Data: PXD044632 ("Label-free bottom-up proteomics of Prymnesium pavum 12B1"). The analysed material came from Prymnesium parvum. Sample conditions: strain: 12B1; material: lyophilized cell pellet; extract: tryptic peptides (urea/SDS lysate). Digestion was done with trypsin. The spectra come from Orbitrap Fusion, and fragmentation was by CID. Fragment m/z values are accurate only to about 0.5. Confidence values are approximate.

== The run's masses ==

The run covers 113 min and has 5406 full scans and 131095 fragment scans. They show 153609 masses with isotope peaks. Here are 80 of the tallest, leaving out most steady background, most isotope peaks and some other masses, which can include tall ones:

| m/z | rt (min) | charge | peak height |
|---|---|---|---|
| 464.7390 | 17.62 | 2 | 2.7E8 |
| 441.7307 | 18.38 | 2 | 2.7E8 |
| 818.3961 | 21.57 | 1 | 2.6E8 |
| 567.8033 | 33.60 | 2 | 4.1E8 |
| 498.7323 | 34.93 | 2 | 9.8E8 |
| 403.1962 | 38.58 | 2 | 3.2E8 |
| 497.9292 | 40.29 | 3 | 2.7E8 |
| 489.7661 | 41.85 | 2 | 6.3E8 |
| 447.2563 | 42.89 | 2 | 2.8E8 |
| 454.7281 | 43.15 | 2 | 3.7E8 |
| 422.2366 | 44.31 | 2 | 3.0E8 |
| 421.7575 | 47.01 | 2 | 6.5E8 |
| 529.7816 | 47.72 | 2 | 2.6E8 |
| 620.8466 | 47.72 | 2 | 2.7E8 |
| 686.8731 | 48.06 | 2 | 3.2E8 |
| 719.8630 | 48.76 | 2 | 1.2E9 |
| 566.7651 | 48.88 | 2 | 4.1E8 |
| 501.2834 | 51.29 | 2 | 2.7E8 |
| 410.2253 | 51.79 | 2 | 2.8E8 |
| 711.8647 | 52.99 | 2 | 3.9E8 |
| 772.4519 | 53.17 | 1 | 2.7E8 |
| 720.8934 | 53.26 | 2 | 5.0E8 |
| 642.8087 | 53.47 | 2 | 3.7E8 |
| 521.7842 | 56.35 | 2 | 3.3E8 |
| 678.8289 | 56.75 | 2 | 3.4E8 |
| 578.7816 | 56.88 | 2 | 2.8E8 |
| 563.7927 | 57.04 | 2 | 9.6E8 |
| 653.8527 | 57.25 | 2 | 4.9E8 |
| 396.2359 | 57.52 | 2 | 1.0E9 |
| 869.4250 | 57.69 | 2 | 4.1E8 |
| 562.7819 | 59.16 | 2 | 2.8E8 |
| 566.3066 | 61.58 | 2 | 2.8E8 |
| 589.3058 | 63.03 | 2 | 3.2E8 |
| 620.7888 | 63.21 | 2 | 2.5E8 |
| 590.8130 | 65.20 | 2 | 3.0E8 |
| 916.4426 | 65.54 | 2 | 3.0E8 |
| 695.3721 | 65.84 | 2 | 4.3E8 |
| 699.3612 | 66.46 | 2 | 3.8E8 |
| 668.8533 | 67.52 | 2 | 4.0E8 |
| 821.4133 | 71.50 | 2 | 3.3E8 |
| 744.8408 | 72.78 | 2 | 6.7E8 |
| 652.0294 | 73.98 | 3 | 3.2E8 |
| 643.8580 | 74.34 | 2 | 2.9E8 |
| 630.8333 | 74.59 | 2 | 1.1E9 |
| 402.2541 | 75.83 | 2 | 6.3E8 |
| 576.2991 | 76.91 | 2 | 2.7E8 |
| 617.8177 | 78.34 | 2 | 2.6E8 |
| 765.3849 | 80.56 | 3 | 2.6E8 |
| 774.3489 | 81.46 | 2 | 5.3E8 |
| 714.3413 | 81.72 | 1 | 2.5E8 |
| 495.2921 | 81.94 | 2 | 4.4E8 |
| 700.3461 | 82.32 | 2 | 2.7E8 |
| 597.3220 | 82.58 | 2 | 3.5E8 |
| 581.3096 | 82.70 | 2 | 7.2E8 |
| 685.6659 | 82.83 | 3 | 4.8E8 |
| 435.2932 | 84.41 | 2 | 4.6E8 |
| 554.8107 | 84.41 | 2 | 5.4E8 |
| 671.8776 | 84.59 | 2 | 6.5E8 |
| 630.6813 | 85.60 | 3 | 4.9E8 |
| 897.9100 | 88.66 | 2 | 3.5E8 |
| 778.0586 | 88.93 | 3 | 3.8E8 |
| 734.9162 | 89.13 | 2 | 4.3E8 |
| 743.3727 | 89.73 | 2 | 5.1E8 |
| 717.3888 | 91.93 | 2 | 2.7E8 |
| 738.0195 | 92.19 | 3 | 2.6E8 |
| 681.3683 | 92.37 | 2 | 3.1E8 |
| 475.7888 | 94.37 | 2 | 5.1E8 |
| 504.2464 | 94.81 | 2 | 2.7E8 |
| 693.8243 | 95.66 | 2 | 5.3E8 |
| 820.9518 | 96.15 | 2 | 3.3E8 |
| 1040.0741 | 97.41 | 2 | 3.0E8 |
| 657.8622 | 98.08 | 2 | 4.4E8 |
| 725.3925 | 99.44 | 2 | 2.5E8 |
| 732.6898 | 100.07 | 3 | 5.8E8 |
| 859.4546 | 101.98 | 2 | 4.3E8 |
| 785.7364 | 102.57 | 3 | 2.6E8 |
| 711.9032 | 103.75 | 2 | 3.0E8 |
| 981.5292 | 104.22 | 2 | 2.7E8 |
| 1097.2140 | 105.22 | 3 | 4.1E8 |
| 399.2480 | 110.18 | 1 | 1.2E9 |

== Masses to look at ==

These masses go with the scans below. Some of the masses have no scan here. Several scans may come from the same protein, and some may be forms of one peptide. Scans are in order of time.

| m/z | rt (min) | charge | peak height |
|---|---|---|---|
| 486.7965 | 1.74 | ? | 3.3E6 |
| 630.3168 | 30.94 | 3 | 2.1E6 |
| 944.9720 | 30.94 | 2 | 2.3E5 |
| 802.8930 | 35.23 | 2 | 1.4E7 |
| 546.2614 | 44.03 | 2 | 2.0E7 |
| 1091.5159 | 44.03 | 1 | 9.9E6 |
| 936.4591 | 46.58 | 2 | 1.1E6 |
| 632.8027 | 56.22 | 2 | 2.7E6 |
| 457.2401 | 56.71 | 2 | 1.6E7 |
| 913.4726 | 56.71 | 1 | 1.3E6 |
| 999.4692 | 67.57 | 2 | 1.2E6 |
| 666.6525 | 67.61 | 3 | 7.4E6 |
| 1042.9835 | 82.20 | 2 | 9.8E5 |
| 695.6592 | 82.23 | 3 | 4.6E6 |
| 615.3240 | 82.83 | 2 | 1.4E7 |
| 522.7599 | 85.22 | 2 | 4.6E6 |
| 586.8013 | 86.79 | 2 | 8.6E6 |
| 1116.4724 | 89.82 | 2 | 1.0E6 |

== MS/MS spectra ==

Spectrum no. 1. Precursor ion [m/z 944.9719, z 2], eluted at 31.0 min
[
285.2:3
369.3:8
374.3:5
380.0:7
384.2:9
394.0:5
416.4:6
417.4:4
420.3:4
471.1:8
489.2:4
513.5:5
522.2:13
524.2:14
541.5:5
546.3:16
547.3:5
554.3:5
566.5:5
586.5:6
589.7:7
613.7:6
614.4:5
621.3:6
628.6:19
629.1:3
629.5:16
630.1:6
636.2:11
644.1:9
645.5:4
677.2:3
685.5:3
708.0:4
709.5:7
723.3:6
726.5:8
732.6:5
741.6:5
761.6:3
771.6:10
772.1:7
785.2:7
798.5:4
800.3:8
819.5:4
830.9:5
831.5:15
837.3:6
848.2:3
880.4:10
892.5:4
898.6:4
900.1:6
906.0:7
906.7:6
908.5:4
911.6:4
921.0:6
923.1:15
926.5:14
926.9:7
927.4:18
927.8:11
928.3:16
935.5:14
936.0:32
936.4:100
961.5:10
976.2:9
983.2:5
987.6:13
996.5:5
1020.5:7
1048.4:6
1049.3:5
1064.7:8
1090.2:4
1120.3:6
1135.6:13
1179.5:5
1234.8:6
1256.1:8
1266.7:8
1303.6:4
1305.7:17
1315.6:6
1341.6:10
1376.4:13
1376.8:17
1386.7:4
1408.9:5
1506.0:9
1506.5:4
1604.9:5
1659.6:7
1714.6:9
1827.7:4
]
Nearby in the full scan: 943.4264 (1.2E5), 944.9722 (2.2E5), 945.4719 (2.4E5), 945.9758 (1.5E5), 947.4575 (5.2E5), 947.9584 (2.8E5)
Top candidate: QRVEAGLSSPQNTTASSR (confidence 0.99)
Fragment matches:
936.4  precursor-H2O²⁺
1376.8  y_14
1305.7  y_13
1135.6  y_11
961.5  y_9
1714.6  b_17
1506.0  y_15
384.2  b_3
726.5  a_7
1048.4  y_10
1604.9  y_16
1049.3  y_10 13C
566.5  b_5-H2O
420.3  y_4
911.6  b_9-NH3
285.2  b_2

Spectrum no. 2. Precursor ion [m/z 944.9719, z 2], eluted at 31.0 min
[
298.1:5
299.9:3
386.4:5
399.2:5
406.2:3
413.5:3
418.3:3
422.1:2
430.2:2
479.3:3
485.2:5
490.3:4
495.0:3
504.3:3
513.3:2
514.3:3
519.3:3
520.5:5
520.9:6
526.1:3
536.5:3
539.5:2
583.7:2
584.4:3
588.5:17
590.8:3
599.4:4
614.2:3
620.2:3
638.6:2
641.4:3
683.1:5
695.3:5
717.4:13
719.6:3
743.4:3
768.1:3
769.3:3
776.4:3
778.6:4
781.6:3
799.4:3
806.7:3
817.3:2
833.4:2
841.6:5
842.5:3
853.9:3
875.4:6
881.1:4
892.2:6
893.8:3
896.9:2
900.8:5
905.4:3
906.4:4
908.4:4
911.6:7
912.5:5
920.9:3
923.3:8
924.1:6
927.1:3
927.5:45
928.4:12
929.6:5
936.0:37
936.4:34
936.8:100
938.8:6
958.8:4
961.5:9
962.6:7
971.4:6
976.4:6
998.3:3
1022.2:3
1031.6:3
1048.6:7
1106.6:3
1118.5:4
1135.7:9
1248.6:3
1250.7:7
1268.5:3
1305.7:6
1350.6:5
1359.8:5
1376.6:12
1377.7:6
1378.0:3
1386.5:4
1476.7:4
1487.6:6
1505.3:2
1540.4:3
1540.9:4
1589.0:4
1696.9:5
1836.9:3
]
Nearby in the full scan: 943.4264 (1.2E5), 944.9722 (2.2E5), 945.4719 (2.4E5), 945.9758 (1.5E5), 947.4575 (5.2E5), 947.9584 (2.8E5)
Same precursor as scan 1 and at about the same time. The peaks in common include that scan's y_9, y_10, y_13 and y_14.
Top candidate: QRVEAGLSSPQNTTASSR (confidence 0.99)
Fragment matches:
936.8  precursor-NH3²⁺
936.0  precursor-H2O²⁺
1376.6  y_14
961.5  y_9
1135.7  y_11 or b_11-H2O
1250.7  b_12-NH3
1048.6  y_10
962.6  y_9 13C
1377.7  y_14 13C
1305.7  y_13
841.6  b_8
1696.9  b_17-H2O
1350.6  b_13-H2O
1540.9  b_15
1118.5  y_11-NH3
842.5  b_8 13C
641.4  b_6
584.4  b_5
1248.6  y_12
513.3  b_4

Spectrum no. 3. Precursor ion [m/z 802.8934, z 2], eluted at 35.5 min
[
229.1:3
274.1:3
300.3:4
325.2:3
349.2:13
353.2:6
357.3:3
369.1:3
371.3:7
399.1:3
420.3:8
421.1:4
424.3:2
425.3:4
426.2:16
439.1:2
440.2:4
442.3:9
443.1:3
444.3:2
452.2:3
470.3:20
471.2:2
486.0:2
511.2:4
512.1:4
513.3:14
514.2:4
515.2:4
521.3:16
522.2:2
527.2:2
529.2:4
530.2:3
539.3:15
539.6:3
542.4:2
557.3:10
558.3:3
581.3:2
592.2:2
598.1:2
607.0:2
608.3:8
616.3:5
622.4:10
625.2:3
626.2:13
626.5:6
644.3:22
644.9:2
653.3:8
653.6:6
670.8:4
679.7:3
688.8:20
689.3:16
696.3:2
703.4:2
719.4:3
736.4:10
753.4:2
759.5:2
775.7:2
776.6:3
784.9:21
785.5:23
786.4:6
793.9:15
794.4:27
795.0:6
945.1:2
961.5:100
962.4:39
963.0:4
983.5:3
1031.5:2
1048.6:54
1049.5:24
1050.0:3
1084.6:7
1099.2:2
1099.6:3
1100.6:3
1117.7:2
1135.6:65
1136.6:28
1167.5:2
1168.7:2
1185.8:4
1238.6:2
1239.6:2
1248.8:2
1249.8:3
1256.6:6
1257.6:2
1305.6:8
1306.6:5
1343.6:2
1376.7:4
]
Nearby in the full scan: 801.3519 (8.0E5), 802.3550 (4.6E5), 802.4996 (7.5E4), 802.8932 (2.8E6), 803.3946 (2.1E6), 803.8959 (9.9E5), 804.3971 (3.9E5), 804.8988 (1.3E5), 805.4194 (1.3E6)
Compared with scan 1, the neutral mass is about 284.16 Da lighter. The peaks in common include scan 1's y_4, y_9, y_10, y_11, y_13 and y_14.
Top candidate: VEAGLSSPQNTTASSR (confidence 0.99)
Fragment matches:
961.5  y_9
1135.6  y_11
1048.6  y_10
962.4  y_9 13C
1136.6  y_11 13C
1049.5  y_10 13C
644.3  b_7
470.3  b_5
688.8  y_14²⁺
521.3  y_5
539.3  b_6-H2O
793.9  precursor-H2O²⁺
626.2  b_7-H2O
349.2  y_3
736.4  y_7
557.3  b_6
622.4  y_6
442.3  a_5
653.3  y_13²⁺
1305.6  y_13
420.3  y_4
1084.6  b_11
1256.6  b_13
1306.6  y_13 13C
300.3  b_3
1185.8  b_12
1376.7  y_14
529.2  a_6
452.2  b_5-H2O
229.1  b_2
558.3  b_6 13C
983.5  b_10
357.3  b_4
719.4  y_7-NH3
1239.6  b_13-NH3
753.4  y_15²⁺
1031.5  y_10-NH3
1257.6  b_13 13C
471.2  b_5 13C
1167.5  b_12-H2O
522.2  y_5 13C
1238.6  b_13-H2O

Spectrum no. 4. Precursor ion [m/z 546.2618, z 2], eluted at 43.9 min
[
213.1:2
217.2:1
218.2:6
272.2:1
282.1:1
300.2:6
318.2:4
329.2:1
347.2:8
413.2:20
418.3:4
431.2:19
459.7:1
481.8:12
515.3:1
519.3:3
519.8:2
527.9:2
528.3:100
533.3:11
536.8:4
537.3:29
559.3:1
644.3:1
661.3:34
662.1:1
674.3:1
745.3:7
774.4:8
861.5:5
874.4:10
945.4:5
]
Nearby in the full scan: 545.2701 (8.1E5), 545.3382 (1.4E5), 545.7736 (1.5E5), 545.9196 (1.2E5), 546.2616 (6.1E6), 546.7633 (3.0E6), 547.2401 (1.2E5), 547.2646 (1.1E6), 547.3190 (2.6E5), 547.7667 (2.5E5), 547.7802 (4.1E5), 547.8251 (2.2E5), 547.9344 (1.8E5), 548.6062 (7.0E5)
Top candidate: (+42.01)-STSLQDAEAK (confidence 0.99)
Fragment matches:
661.3  y_6
537.3  precursor-H2O²⁺
413.2  b_4-H2O
431.2  b_4
481.8  y_9²⁺
533.3  y_5
874.4  b_8
347.2  y_3
774.4  y_7
745.3  b_7
218.2  y_2
300.2  b_3-H2O
861.5  y_8
318.2  b_3
418.3  y_4
213.1  b_2-H2O
515.3  y_5-H2O
559.3  b_5

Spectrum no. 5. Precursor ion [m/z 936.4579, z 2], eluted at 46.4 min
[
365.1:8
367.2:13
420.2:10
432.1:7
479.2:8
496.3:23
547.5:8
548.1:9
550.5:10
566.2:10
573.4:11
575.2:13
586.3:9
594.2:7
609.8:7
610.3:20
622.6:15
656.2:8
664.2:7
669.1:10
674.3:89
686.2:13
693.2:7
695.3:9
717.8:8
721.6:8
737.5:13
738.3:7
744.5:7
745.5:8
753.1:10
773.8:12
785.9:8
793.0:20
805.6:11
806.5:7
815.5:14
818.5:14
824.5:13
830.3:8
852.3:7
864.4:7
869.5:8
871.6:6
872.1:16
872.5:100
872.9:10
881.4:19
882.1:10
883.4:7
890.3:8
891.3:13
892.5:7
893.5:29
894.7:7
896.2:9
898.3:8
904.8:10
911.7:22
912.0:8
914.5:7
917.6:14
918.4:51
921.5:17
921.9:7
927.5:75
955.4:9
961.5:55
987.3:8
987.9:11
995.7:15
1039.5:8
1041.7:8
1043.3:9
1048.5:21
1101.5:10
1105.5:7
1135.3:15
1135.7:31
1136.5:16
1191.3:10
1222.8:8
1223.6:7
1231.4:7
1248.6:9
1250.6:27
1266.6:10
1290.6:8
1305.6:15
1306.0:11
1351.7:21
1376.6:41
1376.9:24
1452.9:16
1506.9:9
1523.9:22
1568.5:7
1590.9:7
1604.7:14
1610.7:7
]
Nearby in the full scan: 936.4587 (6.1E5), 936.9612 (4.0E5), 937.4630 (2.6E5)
Relative to scan 1, the neutral mass is about 17.03 Da lighter. Recurring here: that scan's y_4, y_9, y_10, y_11, y_13, y_14 and y_16. Shifted by that mass: that scan's b_3 to 367.2.
Top candidate: (-17.03)-QRVEAGLSSPQNTTASSR (confidence 0.99)
Fragment matches:
927.5  precursor-H2O²⁺
961.5  y_9
1376.6  y_14
1135.7  y_11
893.5  b_9-H2O
1250.6  b_12
496.3  b_4
1523.9  b_15
911.7  b_9
1351.7  b_13
1048.5  y_10
1452.9  b_14
1305.6  y_13
1604.7  y_16
824.5  b_8
737.5  b_7
367.2  b_3
420.2  y_4
1248.6  y_12
479.2  b_4-NH3
864.4  y_8
883.4  a_9
738.3  b_7 13C
1610.7  b_16

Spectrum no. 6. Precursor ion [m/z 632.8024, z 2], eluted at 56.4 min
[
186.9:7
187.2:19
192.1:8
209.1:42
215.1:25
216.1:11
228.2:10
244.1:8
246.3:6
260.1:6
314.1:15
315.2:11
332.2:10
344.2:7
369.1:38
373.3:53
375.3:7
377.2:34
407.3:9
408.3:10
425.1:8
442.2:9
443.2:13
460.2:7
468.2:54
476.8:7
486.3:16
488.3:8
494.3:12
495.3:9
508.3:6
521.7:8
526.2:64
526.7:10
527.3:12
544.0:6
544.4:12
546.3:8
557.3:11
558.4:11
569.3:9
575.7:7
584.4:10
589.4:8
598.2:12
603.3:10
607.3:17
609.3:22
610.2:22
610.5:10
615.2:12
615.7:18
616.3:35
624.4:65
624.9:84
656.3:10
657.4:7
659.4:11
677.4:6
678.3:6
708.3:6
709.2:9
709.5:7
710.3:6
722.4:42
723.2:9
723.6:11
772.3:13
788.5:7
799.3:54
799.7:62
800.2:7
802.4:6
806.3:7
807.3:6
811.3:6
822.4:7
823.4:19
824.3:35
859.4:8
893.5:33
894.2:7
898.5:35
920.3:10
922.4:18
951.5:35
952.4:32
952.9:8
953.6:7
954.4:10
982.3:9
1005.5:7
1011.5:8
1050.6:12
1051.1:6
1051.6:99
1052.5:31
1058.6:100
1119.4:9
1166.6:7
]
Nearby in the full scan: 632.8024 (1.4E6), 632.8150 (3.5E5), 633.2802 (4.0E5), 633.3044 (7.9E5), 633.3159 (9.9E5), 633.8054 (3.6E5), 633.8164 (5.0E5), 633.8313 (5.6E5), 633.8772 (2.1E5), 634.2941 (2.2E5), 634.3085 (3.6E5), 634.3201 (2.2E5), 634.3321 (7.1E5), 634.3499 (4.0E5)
Top candidate: VDVQDVDSPYK (confidence 0.99)
Fragment matches:
526.2  y_9²⁺
951.5  y_8
215.1  b_2
609.3  y_5
823.4  y_7
187.2  a_2
314.1  b_3
494.3  y_4
1050.6  y_9
557.3  b_5
656.3  b_6
407.3  y_3
442.2  b_4
425.1  b_4-NH3
806.3  y_7-NH3
708.3  y_6

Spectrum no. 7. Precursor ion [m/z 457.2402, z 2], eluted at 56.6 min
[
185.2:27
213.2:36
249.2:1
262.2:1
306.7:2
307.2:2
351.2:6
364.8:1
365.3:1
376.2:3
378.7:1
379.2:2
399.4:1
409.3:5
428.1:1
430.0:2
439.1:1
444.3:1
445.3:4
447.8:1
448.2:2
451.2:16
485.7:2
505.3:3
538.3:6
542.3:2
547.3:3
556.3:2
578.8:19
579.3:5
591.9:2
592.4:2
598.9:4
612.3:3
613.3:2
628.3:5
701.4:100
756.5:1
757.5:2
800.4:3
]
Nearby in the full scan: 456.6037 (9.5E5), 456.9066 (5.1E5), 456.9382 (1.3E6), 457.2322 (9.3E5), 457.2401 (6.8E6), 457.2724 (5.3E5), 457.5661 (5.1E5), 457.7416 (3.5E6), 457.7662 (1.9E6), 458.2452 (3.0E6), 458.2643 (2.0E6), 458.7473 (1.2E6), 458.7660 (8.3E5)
Top candidate: IVYEFSR (confidence 0.99)
Fragment matches:
701.4  y_5
213.2  b_2
185.2  a_2
538.3  y_4
351.2  y_5²⁺
409.3  y_3
376.2  b_3
800.4  y_6
505.3  b_4
448.2  precursor-H2O²⁺
262.2  y_2

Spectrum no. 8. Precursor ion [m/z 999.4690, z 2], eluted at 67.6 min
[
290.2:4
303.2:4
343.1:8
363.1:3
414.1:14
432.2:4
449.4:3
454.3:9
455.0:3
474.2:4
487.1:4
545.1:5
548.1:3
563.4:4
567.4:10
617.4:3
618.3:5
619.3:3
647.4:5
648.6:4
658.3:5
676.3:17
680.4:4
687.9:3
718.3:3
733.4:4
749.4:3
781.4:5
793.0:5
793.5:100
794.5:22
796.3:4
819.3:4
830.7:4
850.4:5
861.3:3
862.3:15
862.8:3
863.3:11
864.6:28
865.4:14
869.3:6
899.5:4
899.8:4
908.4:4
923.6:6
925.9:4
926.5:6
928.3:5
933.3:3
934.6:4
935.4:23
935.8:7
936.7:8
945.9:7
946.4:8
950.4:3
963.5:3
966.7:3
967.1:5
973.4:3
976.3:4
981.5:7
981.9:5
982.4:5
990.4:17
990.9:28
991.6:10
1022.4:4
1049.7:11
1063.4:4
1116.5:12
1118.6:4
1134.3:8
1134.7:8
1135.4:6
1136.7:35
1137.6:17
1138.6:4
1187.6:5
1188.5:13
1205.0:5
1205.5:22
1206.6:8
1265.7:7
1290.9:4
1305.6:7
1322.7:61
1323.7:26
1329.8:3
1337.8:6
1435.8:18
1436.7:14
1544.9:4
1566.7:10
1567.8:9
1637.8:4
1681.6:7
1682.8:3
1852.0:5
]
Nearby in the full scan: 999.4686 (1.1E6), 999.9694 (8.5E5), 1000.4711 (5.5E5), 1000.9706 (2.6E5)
Top candidate: EAC(+57.02)AMLGESNAAPELHAVK (confidence 0.99)
Fragment matches:
793.5  y_7
1322.7  y_13
1136.7  y_11
864.6  y_8
1323.7  y_13 13C
935.4  y_9 or y_18²⁺
1205.5  b_12
794.5  y_7 13C
1435.8  y_14
990.4  precursor-H2O²⁺
1137.6  y_11 13C
676.3  b_6
862.3  b_8
414.1  b_4-H2O
865.4  y_8 13C
1436.7  y_14 13C
1188.5  b_12-NH3
1116.5  b_11-H2O
1049.7  y_10
567.4  y_5
1566.7  y_15
1567.8  y_15 13C
454.3  y_4
1134.3  b_11
1206.6  b_12 13C
343.1  b_3-H2O
1305.6  y_13-NH3
1681.6  b_16
1265.7  y_12
545.1  b_5-H2O
658.3  b_6-H2O
1187.6  b_12-H2O
1063.4  b_10
733.4  b_7
432.2  b_4
1637.8  y_16
899.5  y_17²⁺
1118.6  y_11-H2O
1682.8  b_16 13C

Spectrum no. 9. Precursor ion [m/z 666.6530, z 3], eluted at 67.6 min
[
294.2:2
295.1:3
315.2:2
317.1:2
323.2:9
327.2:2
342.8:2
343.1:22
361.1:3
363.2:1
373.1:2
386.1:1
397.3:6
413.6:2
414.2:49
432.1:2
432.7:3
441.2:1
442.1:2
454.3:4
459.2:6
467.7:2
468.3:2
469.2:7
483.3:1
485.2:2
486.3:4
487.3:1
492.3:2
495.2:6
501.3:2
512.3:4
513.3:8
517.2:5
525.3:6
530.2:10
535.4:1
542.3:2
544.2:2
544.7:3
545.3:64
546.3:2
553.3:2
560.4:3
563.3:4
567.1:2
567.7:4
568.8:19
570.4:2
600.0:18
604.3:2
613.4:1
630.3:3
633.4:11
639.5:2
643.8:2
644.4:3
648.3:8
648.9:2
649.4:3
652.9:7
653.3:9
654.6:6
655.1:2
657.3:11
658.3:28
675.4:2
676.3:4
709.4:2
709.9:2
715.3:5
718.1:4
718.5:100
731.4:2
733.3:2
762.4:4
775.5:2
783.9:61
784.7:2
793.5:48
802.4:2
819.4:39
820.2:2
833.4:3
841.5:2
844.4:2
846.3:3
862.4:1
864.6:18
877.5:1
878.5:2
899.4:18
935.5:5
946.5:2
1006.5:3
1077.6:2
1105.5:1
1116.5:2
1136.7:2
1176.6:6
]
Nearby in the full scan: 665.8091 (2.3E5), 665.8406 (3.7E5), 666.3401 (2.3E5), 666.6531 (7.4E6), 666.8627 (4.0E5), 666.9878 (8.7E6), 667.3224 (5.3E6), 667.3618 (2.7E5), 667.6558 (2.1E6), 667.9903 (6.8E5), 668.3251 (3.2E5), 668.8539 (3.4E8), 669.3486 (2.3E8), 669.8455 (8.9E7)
The same neutral mass as scan 8, in a different charge state and at about the same time. The peaks in common include that scan's b_4, b_6, y_4, y_7, y_8 and y_17²⁺.
Top candidate: EAC(+57.02)AMLGESNAAPELHAVK (confidence 0.90)
Fragment matches:
718.5  y_14²⁺
545.3  b_5-H2O
783.9  y_15²⁺
414.2  b_4-H2O
793.5  y_7
819.4  y_16²⁺
658.3  b_6-H2O
343.1  b_3-H2O
568.8  y_11²⁺
899.4  y_17²⁺
600.0  y_17³⁺
864.6  y_8
633.4  y_12²⁺
653.3  y_13-NH3²⁺ or y_13-H2O²⁺
525.3  y_10²⁺
935.5  y_9
715.3  b_7-H2O
563.3  b_5
676.3  b_6
454.3  y_4
361.1  b_3
432.1  b_4
844.4  b_8-H2O
468.3  y_9²⁺
546.3  b_5-H2O 13C

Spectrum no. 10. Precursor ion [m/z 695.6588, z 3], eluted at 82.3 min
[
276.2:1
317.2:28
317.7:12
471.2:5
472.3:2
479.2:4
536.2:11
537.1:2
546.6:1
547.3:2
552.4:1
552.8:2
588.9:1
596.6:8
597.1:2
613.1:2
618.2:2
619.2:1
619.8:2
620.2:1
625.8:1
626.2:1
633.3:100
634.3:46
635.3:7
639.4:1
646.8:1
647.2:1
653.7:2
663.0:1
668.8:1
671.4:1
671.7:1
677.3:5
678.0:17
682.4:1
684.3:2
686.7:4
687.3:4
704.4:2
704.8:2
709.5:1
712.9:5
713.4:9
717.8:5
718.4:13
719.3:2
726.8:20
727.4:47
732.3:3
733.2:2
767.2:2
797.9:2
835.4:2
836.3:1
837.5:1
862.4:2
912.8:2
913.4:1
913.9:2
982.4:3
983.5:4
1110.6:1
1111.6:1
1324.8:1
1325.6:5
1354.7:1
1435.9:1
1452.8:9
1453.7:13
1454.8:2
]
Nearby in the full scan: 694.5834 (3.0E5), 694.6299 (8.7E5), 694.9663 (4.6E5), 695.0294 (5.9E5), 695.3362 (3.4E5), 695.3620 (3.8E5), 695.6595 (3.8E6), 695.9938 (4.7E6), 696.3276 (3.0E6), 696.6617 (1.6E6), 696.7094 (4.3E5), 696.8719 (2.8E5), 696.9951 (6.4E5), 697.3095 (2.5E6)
Top candidate: AGSFETELFKQDVPGGC(+57.02)SR (confidence 0.99)
Fragment matches:
633.3  y_6
634.3  y_6 13C
317.2  y_6²⁺
726.8  b_13²⁺
536.2  y_5
1452.8  b_13
677.3  b_12²⁺
717.8  b_13-H2O²⁺
479.2  y_4
982.4  b_9
732.3  y_7
704.4  b_7-H2O
537.1  y_5 13C
733.2  y_7 13C
1110.6  b_10
1111.6  b_10 13C

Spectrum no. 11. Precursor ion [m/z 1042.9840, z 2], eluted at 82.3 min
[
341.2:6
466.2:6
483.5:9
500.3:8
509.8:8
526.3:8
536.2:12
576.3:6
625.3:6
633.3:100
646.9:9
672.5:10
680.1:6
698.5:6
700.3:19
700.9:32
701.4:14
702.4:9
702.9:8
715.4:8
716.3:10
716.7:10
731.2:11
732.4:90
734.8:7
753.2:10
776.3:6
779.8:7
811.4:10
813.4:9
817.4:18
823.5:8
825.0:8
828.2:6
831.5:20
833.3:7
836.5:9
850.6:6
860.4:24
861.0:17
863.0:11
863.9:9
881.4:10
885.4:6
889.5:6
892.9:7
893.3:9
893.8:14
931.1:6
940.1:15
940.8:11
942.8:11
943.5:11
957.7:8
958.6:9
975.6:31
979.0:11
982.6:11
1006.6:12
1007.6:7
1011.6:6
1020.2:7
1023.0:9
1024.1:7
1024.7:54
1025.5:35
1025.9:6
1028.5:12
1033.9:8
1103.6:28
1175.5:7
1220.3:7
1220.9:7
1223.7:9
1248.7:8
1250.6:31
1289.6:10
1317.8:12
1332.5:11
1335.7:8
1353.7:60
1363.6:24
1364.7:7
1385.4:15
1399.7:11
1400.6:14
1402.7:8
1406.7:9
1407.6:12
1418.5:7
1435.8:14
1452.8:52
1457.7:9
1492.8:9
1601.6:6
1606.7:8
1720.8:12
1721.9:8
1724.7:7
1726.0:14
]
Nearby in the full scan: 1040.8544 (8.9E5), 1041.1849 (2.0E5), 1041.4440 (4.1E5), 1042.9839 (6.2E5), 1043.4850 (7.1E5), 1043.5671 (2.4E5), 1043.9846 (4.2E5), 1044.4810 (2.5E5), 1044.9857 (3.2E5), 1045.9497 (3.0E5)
Same neutral mass as scan 10, in a different charge state and at about the same time. The peaks in common include scan 10's b_9, b_13, y_5, y_6 and y_7.
Top candidate: AGSFETELFKQDVPGGC(+57.02)SR (confidence 0.99)
Fragment matches:
633.3  y_6
732.4  y_7
1353.7  b_12
1452.8  b_13
1250.6  y_11
975.6  y_9
1103.6  y_10
1363.6  y_12
817.4  b_8-H2O
1435.8  b_13-NH3
536.2  y_5
979.0  y_17²⁺
982.6  b_9
1492.8  y_13
1335.7  b_12-H2O
715.4  y_7-NH3
1364.7  y_12 13C
576.3  b_6-NH3

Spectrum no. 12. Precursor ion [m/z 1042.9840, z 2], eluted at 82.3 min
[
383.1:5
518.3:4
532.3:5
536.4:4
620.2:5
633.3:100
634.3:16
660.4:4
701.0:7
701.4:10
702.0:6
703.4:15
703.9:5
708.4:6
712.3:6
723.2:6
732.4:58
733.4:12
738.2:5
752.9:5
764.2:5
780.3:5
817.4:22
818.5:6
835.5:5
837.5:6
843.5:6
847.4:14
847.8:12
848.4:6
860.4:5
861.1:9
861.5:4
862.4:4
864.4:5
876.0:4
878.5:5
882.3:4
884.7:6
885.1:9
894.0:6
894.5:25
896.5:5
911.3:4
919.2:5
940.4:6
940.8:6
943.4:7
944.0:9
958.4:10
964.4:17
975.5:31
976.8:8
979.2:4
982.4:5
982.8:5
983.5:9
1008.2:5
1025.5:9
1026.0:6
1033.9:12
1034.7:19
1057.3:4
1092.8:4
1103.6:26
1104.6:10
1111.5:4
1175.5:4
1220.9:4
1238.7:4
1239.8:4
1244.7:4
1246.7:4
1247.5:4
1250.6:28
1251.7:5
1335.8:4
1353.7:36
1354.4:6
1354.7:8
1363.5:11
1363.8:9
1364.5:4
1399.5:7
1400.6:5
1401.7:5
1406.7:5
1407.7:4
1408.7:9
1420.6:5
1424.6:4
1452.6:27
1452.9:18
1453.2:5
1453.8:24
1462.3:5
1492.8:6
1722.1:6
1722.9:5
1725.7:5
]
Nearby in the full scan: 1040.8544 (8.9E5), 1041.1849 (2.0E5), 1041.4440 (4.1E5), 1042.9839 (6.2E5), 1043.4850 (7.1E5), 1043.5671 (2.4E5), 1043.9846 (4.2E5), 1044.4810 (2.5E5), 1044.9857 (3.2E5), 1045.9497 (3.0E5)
The same precursor as scan 11 and at about the same time. The peaks in common include that scan's y_5, y_6, y_7, y_9, y_10, y_11, y_12 and y_13.
Top candidate: AGSFETELFKQDVPGGC(+57.02)SR (confidence 0.99)
Fragment matches:
633.3  y_6
732.4  y_7
1353.7  b_12
975.5  y_9
1250.6  y_11
1103.6  y_10
817.4  b_8-H2O
1452.9  b_13
634.3  y_6 13C
847.4  y_8
1033.9  precursor-H2O²⁺
733.4  y_7 13C
958.4  y_9-NH3
1104.6  y_10 13C
1363.8  y_12
818.5  b_8-H2O 13C
1492.8  y_13
1251.7  y_11 13C
982.4  b_9
835.5  b_8
536.4  y_5
518.3  y_5-H2O
1238.7  b_11

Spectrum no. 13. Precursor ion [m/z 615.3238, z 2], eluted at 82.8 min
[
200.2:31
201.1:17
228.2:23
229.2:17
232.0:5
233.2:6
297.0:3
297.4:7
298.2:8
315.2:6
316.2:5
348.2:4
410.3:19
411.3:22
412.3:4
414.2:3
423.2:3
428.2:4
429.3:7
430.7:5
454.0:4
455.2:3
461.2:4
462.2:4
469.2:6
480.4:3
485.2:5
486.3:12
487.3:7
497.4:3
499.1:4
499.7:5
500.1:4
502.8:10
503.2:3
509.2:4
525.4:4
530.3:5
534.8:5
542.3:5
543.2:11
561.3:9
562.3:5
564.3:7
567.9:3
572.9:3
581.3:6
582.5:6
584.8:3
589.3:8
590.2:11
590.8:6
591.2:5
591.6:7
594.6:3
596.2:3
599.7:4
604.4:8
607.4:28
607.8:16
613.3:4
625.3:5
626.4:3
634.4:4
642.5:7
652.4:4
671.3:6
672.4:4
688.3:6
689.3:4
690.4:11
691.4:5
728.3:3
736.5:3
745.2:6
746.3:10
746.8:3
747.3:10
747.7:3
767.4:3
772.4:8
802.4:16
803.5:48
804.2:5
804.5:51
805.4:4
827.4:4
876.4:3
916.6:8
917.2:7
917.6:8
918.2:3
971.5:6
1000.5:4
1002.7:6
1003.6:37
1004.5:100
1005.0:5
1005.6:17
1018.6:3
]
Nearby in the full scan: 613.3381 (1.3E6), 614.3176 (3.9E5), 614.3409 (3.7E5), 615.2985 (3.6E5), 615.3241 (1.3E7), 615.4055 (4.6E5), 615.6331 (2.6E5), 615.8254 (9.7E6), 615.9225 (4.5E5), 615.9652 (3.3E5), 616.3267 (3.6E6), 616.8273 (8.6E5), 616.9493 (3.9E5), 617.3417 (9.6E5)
Top candidate: NISLGGVELDGR (confidence 0.99)
Fragment matches:
200.2  a_2
228.2  b_2
411.3  b_4-NH3
410.3  b_4-H2O
802.4  y_8
589.3  y_5
298.2  b_3-NH3
315.2  b_3
688.3  y_6
542.3  b_6
485.2  b_5
232.0  y_2
428.2  b_4
412.3  b_4-NH3 13C

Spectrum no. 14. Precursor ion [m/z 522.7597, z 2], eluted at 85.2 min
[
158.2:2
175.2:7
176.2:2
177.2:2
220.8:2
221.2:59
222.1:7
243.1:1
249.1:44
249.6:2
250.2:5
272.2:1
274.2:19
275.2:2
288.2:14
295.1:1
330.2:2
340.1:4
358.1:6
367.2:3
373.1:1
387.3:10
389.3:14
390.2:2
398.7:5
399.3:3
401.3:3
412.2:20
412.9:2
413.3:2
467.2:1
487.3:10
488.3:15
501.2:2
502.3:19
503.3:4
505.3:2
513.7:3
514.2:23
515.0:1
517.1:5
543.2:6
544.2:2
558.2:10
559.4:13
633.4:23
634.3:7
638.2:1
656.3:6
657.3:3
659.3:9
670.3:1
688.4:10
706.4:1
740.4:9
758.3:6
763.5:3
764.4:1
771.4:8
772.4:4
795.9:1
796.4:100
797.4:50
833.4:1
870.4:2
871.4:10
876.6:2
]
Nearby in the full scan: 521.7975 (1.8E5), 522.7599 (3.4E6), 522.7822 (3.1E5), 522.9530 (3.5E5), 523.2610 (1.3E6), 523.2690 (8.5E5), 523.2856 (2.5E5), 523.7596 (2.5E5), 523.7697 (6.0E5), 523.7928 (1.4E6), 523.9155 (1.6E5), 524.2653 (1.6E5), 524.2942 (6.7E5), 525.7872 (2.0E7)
Top candidate: TFYMIDVR (confidence 0.99)
Fragment matches:
796.4  y_6
221.2  a_2
797.4  y_6 13C
249.1  b_2
633.4  y_5
412.2  b_3
274.2  y_2
502.3  y_4
389.3  y_3
771.4  b_6
634.3  y_5 13C
175.2  y_1
543.2  b_4
656.3  b_5
398.7  y_6²⁺
503.3  y_4 13C
772.4  b_6 13C
657.3  b_5 13C
390.2  y_3 13C
158.2  y_1-NH3
544.2  b_4 13C

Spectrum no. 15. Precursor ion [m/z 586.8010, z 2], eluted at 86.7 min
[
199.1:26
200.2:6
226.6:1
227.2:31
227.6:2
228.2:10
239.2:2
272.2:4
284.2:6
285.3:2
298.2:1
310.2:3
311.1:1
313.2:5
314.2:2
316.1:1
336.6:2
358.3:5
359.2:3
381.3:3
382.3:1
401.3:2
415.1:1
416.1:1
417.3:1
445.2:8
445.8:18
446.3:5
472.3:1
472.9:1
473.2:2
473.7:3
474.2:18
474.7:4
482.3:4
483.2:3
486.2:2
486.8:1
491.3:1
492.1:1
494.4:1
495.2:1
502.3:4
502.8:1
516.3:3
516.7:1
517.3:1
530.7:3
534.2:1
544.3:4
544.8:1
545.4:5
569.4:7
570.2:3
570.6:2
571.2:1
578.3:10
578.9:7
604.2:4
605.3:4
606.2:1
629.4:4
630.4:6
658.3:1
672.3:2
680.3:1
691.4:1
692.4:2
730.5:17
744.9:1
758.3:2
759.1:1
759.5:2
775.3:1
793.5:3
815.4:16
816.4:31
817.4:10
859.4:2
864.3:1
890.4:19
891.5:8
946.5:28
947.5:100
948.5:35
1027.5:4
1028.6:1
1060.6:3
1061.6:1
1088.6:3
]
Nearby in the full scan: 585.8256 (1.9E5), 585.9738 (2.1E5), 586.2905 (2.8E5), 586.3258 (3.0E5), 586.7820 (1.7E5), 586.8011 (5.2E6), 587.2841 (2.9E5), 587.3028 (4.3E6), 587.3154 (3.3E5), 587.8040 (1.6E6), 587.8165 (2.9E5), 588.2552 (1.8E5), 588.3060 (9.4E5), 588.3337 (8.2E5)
Top candidate: LLMGEFTAYK (confidence 0.99)
Fragment matches:
227.2  b_2
946.5  y_8
199.1  a_2
474.2  y_8²⁺
815.4  y_7
358.3  b_3
544.3  b_5
629.4  y_5
482.3  y_4
516.3  a_5
381.3  y_3
310.2  y_2

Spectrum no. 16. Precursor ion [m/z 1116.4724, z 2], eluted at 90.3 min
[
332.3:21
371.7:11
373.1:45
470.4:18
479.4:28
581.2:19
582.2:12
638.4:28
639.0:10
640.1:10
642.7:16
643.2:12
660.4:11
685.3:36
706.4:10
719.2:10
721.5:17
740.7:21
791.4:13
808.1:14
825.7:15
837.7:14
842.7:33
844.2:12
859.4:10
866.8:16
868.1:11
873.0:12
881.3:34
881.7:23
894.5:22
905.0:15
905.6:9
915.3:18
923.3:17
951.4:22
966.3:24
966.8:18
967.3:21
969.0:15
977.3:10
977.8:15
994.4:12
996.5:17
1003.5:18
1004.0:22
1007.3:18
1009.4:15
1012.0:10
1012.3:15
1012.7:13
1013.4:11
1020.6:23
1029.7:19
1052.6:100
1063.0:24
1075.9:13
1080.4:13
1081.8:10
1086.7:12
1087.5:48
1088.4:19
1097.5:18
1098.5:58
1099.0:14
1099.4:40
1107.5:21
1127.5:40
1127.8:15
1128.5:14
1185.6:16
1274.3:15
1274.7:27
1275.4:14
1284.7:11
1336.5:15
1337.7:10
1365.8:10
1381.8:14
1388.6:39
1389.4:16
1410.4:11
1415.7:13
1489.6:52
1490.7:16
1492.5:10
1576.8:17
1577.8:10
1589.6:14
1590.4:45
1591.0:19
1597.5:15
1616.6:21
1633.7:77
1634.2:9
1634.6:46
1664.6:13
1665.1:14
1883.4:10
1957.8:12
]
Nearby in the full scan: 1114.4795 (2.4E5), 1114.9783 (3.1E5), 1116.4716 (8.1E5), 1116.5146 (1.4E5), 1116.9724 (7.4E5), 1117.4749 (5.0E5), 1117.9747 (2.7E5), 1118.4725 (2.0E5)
Top candidate: EPPFQGSTNFDMC(+57.02)NGAFGQK (confidence 0.99)
Fragment matches:
1633.7  y_15
1489.6  y_13
1087.5  b_10-H2O
1127.5  y_10
1388.6  y_12
881.3  y_8
479.4  y_4
1274.7  y_11
1107.5  precursor-H2O²⁺
332.3  y_3
581.2  b_5-H2O
1088.4  b_10-H2O 13C
1003.5  y_18²⁺
1576.8  y_14
721.5  y_7
1389.4  y_12 13C
1490.7  y_13 13C
1012.3  y_9
1664.6  b_15-H2O
994.4  y_9-H2O or y_18-H2O²⁺
1957.8  b_18
1577.8  y_14 13C

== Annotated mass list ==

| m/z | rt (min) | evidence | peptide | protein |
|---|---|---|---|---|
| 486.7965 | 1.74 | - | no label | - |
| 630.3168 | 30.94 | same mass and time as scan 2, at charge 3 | QRVEAGLSSPQNTTASSR | a variant or close relative of Crinkler (CRN) family protein (A0AB34IUX1) |
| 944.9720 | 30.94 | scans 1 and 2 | QRVEAGLSSPQNTTASSR | a variant or close relative of Crinkler (CRN) family protein (A0AB34IUX1) |
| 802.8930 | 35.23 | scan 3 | VEAGLSSPQNTTASSR | a variant or close relative of Crinkler (CRN) family protein (A0AB34IUX1) |
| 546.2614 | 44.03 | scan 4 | (+42.01)-STSLQDAEAK | Crinkler (CRN) family protein (A0AB34IUX1) |
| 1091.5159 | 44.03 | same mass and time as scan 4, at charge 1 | (+42.01)-STSLQDAEAK | Crinkler (CRN) family protein (A0AB34IUX1) |
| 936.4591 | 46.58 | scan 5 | (-17.03)-QRVEAGLSSPQNTTASSR | a variant or close relative of Crinkler (CRN) family protein (A0AB34IUX1) |
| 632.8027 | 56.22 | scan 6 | VDVQDVDSPYK | a variant or close relative of Crinkler (CRN) family protein (A0AB34IUX1) |
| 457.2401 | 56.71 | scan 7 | IVYEFSR | a variant or close relative of Crinkler (CRN) family protein (A0AB34IUX1) |
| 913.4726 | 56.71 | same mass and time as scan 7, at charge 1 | IVYEFSR | a variant or close relative of Crinkler (CRN) family protein (A0AB34IUX1) |
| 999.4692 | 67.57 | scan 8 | EAC(+57.02)AMLGESNAAPELHAVK | a variant or close relative of Crinkler (CRN) family protein (A0AB34IUX1) |
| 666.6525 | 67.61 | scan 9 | EAC(+57.02)AMLGESNAAPELHAVK | a variant or close relative of Crinkler (CRN) family protein (A0AB34IUX1) |
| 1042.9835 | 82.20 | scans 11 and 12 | AGSFETELFKQDVPGGC(+57.02)SR | a variant or close relative of Crinkler (CRN) family protein (A0AB34IUX1) |
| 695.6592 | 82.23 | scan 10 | AGSFETELFKQDVPGGC(+57.02)SR | a variant or close relative of Crinkler (CRN) family protein (A0AB34IUX1) |
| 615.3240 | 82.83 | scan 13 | NISLGGVELDGR | a variant or close relative of Crinkler (CRN) family protein (A0AB34IUX1) |
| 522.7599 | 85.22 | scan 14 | TFYMIDVR | a variant or close relative of Crinkler (CRN) family protein (A0AB34IUX1) |
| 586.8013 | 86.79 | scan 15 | LLMGEFTAYK | a variant or close relative of Crinkler (CRN) family protein (A0AB34IUX1) |
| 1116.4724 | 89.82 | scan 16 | EPPFQGSTNFDMC(+57.02)NGAFGQK | a variant or close relative of Crinkler (CRN) family protein (A0AB34IUX1) |

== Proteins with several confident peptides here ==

- Scans 1, 2, 3, 4, 5, 6, 7, 8, 9, 10, 11, 12, 13, 14, 15 and 16: 11 peptides of Crinkler (CRN) family protein (AB1Y20_007406, A0AB34IUX1) or of its close relatives.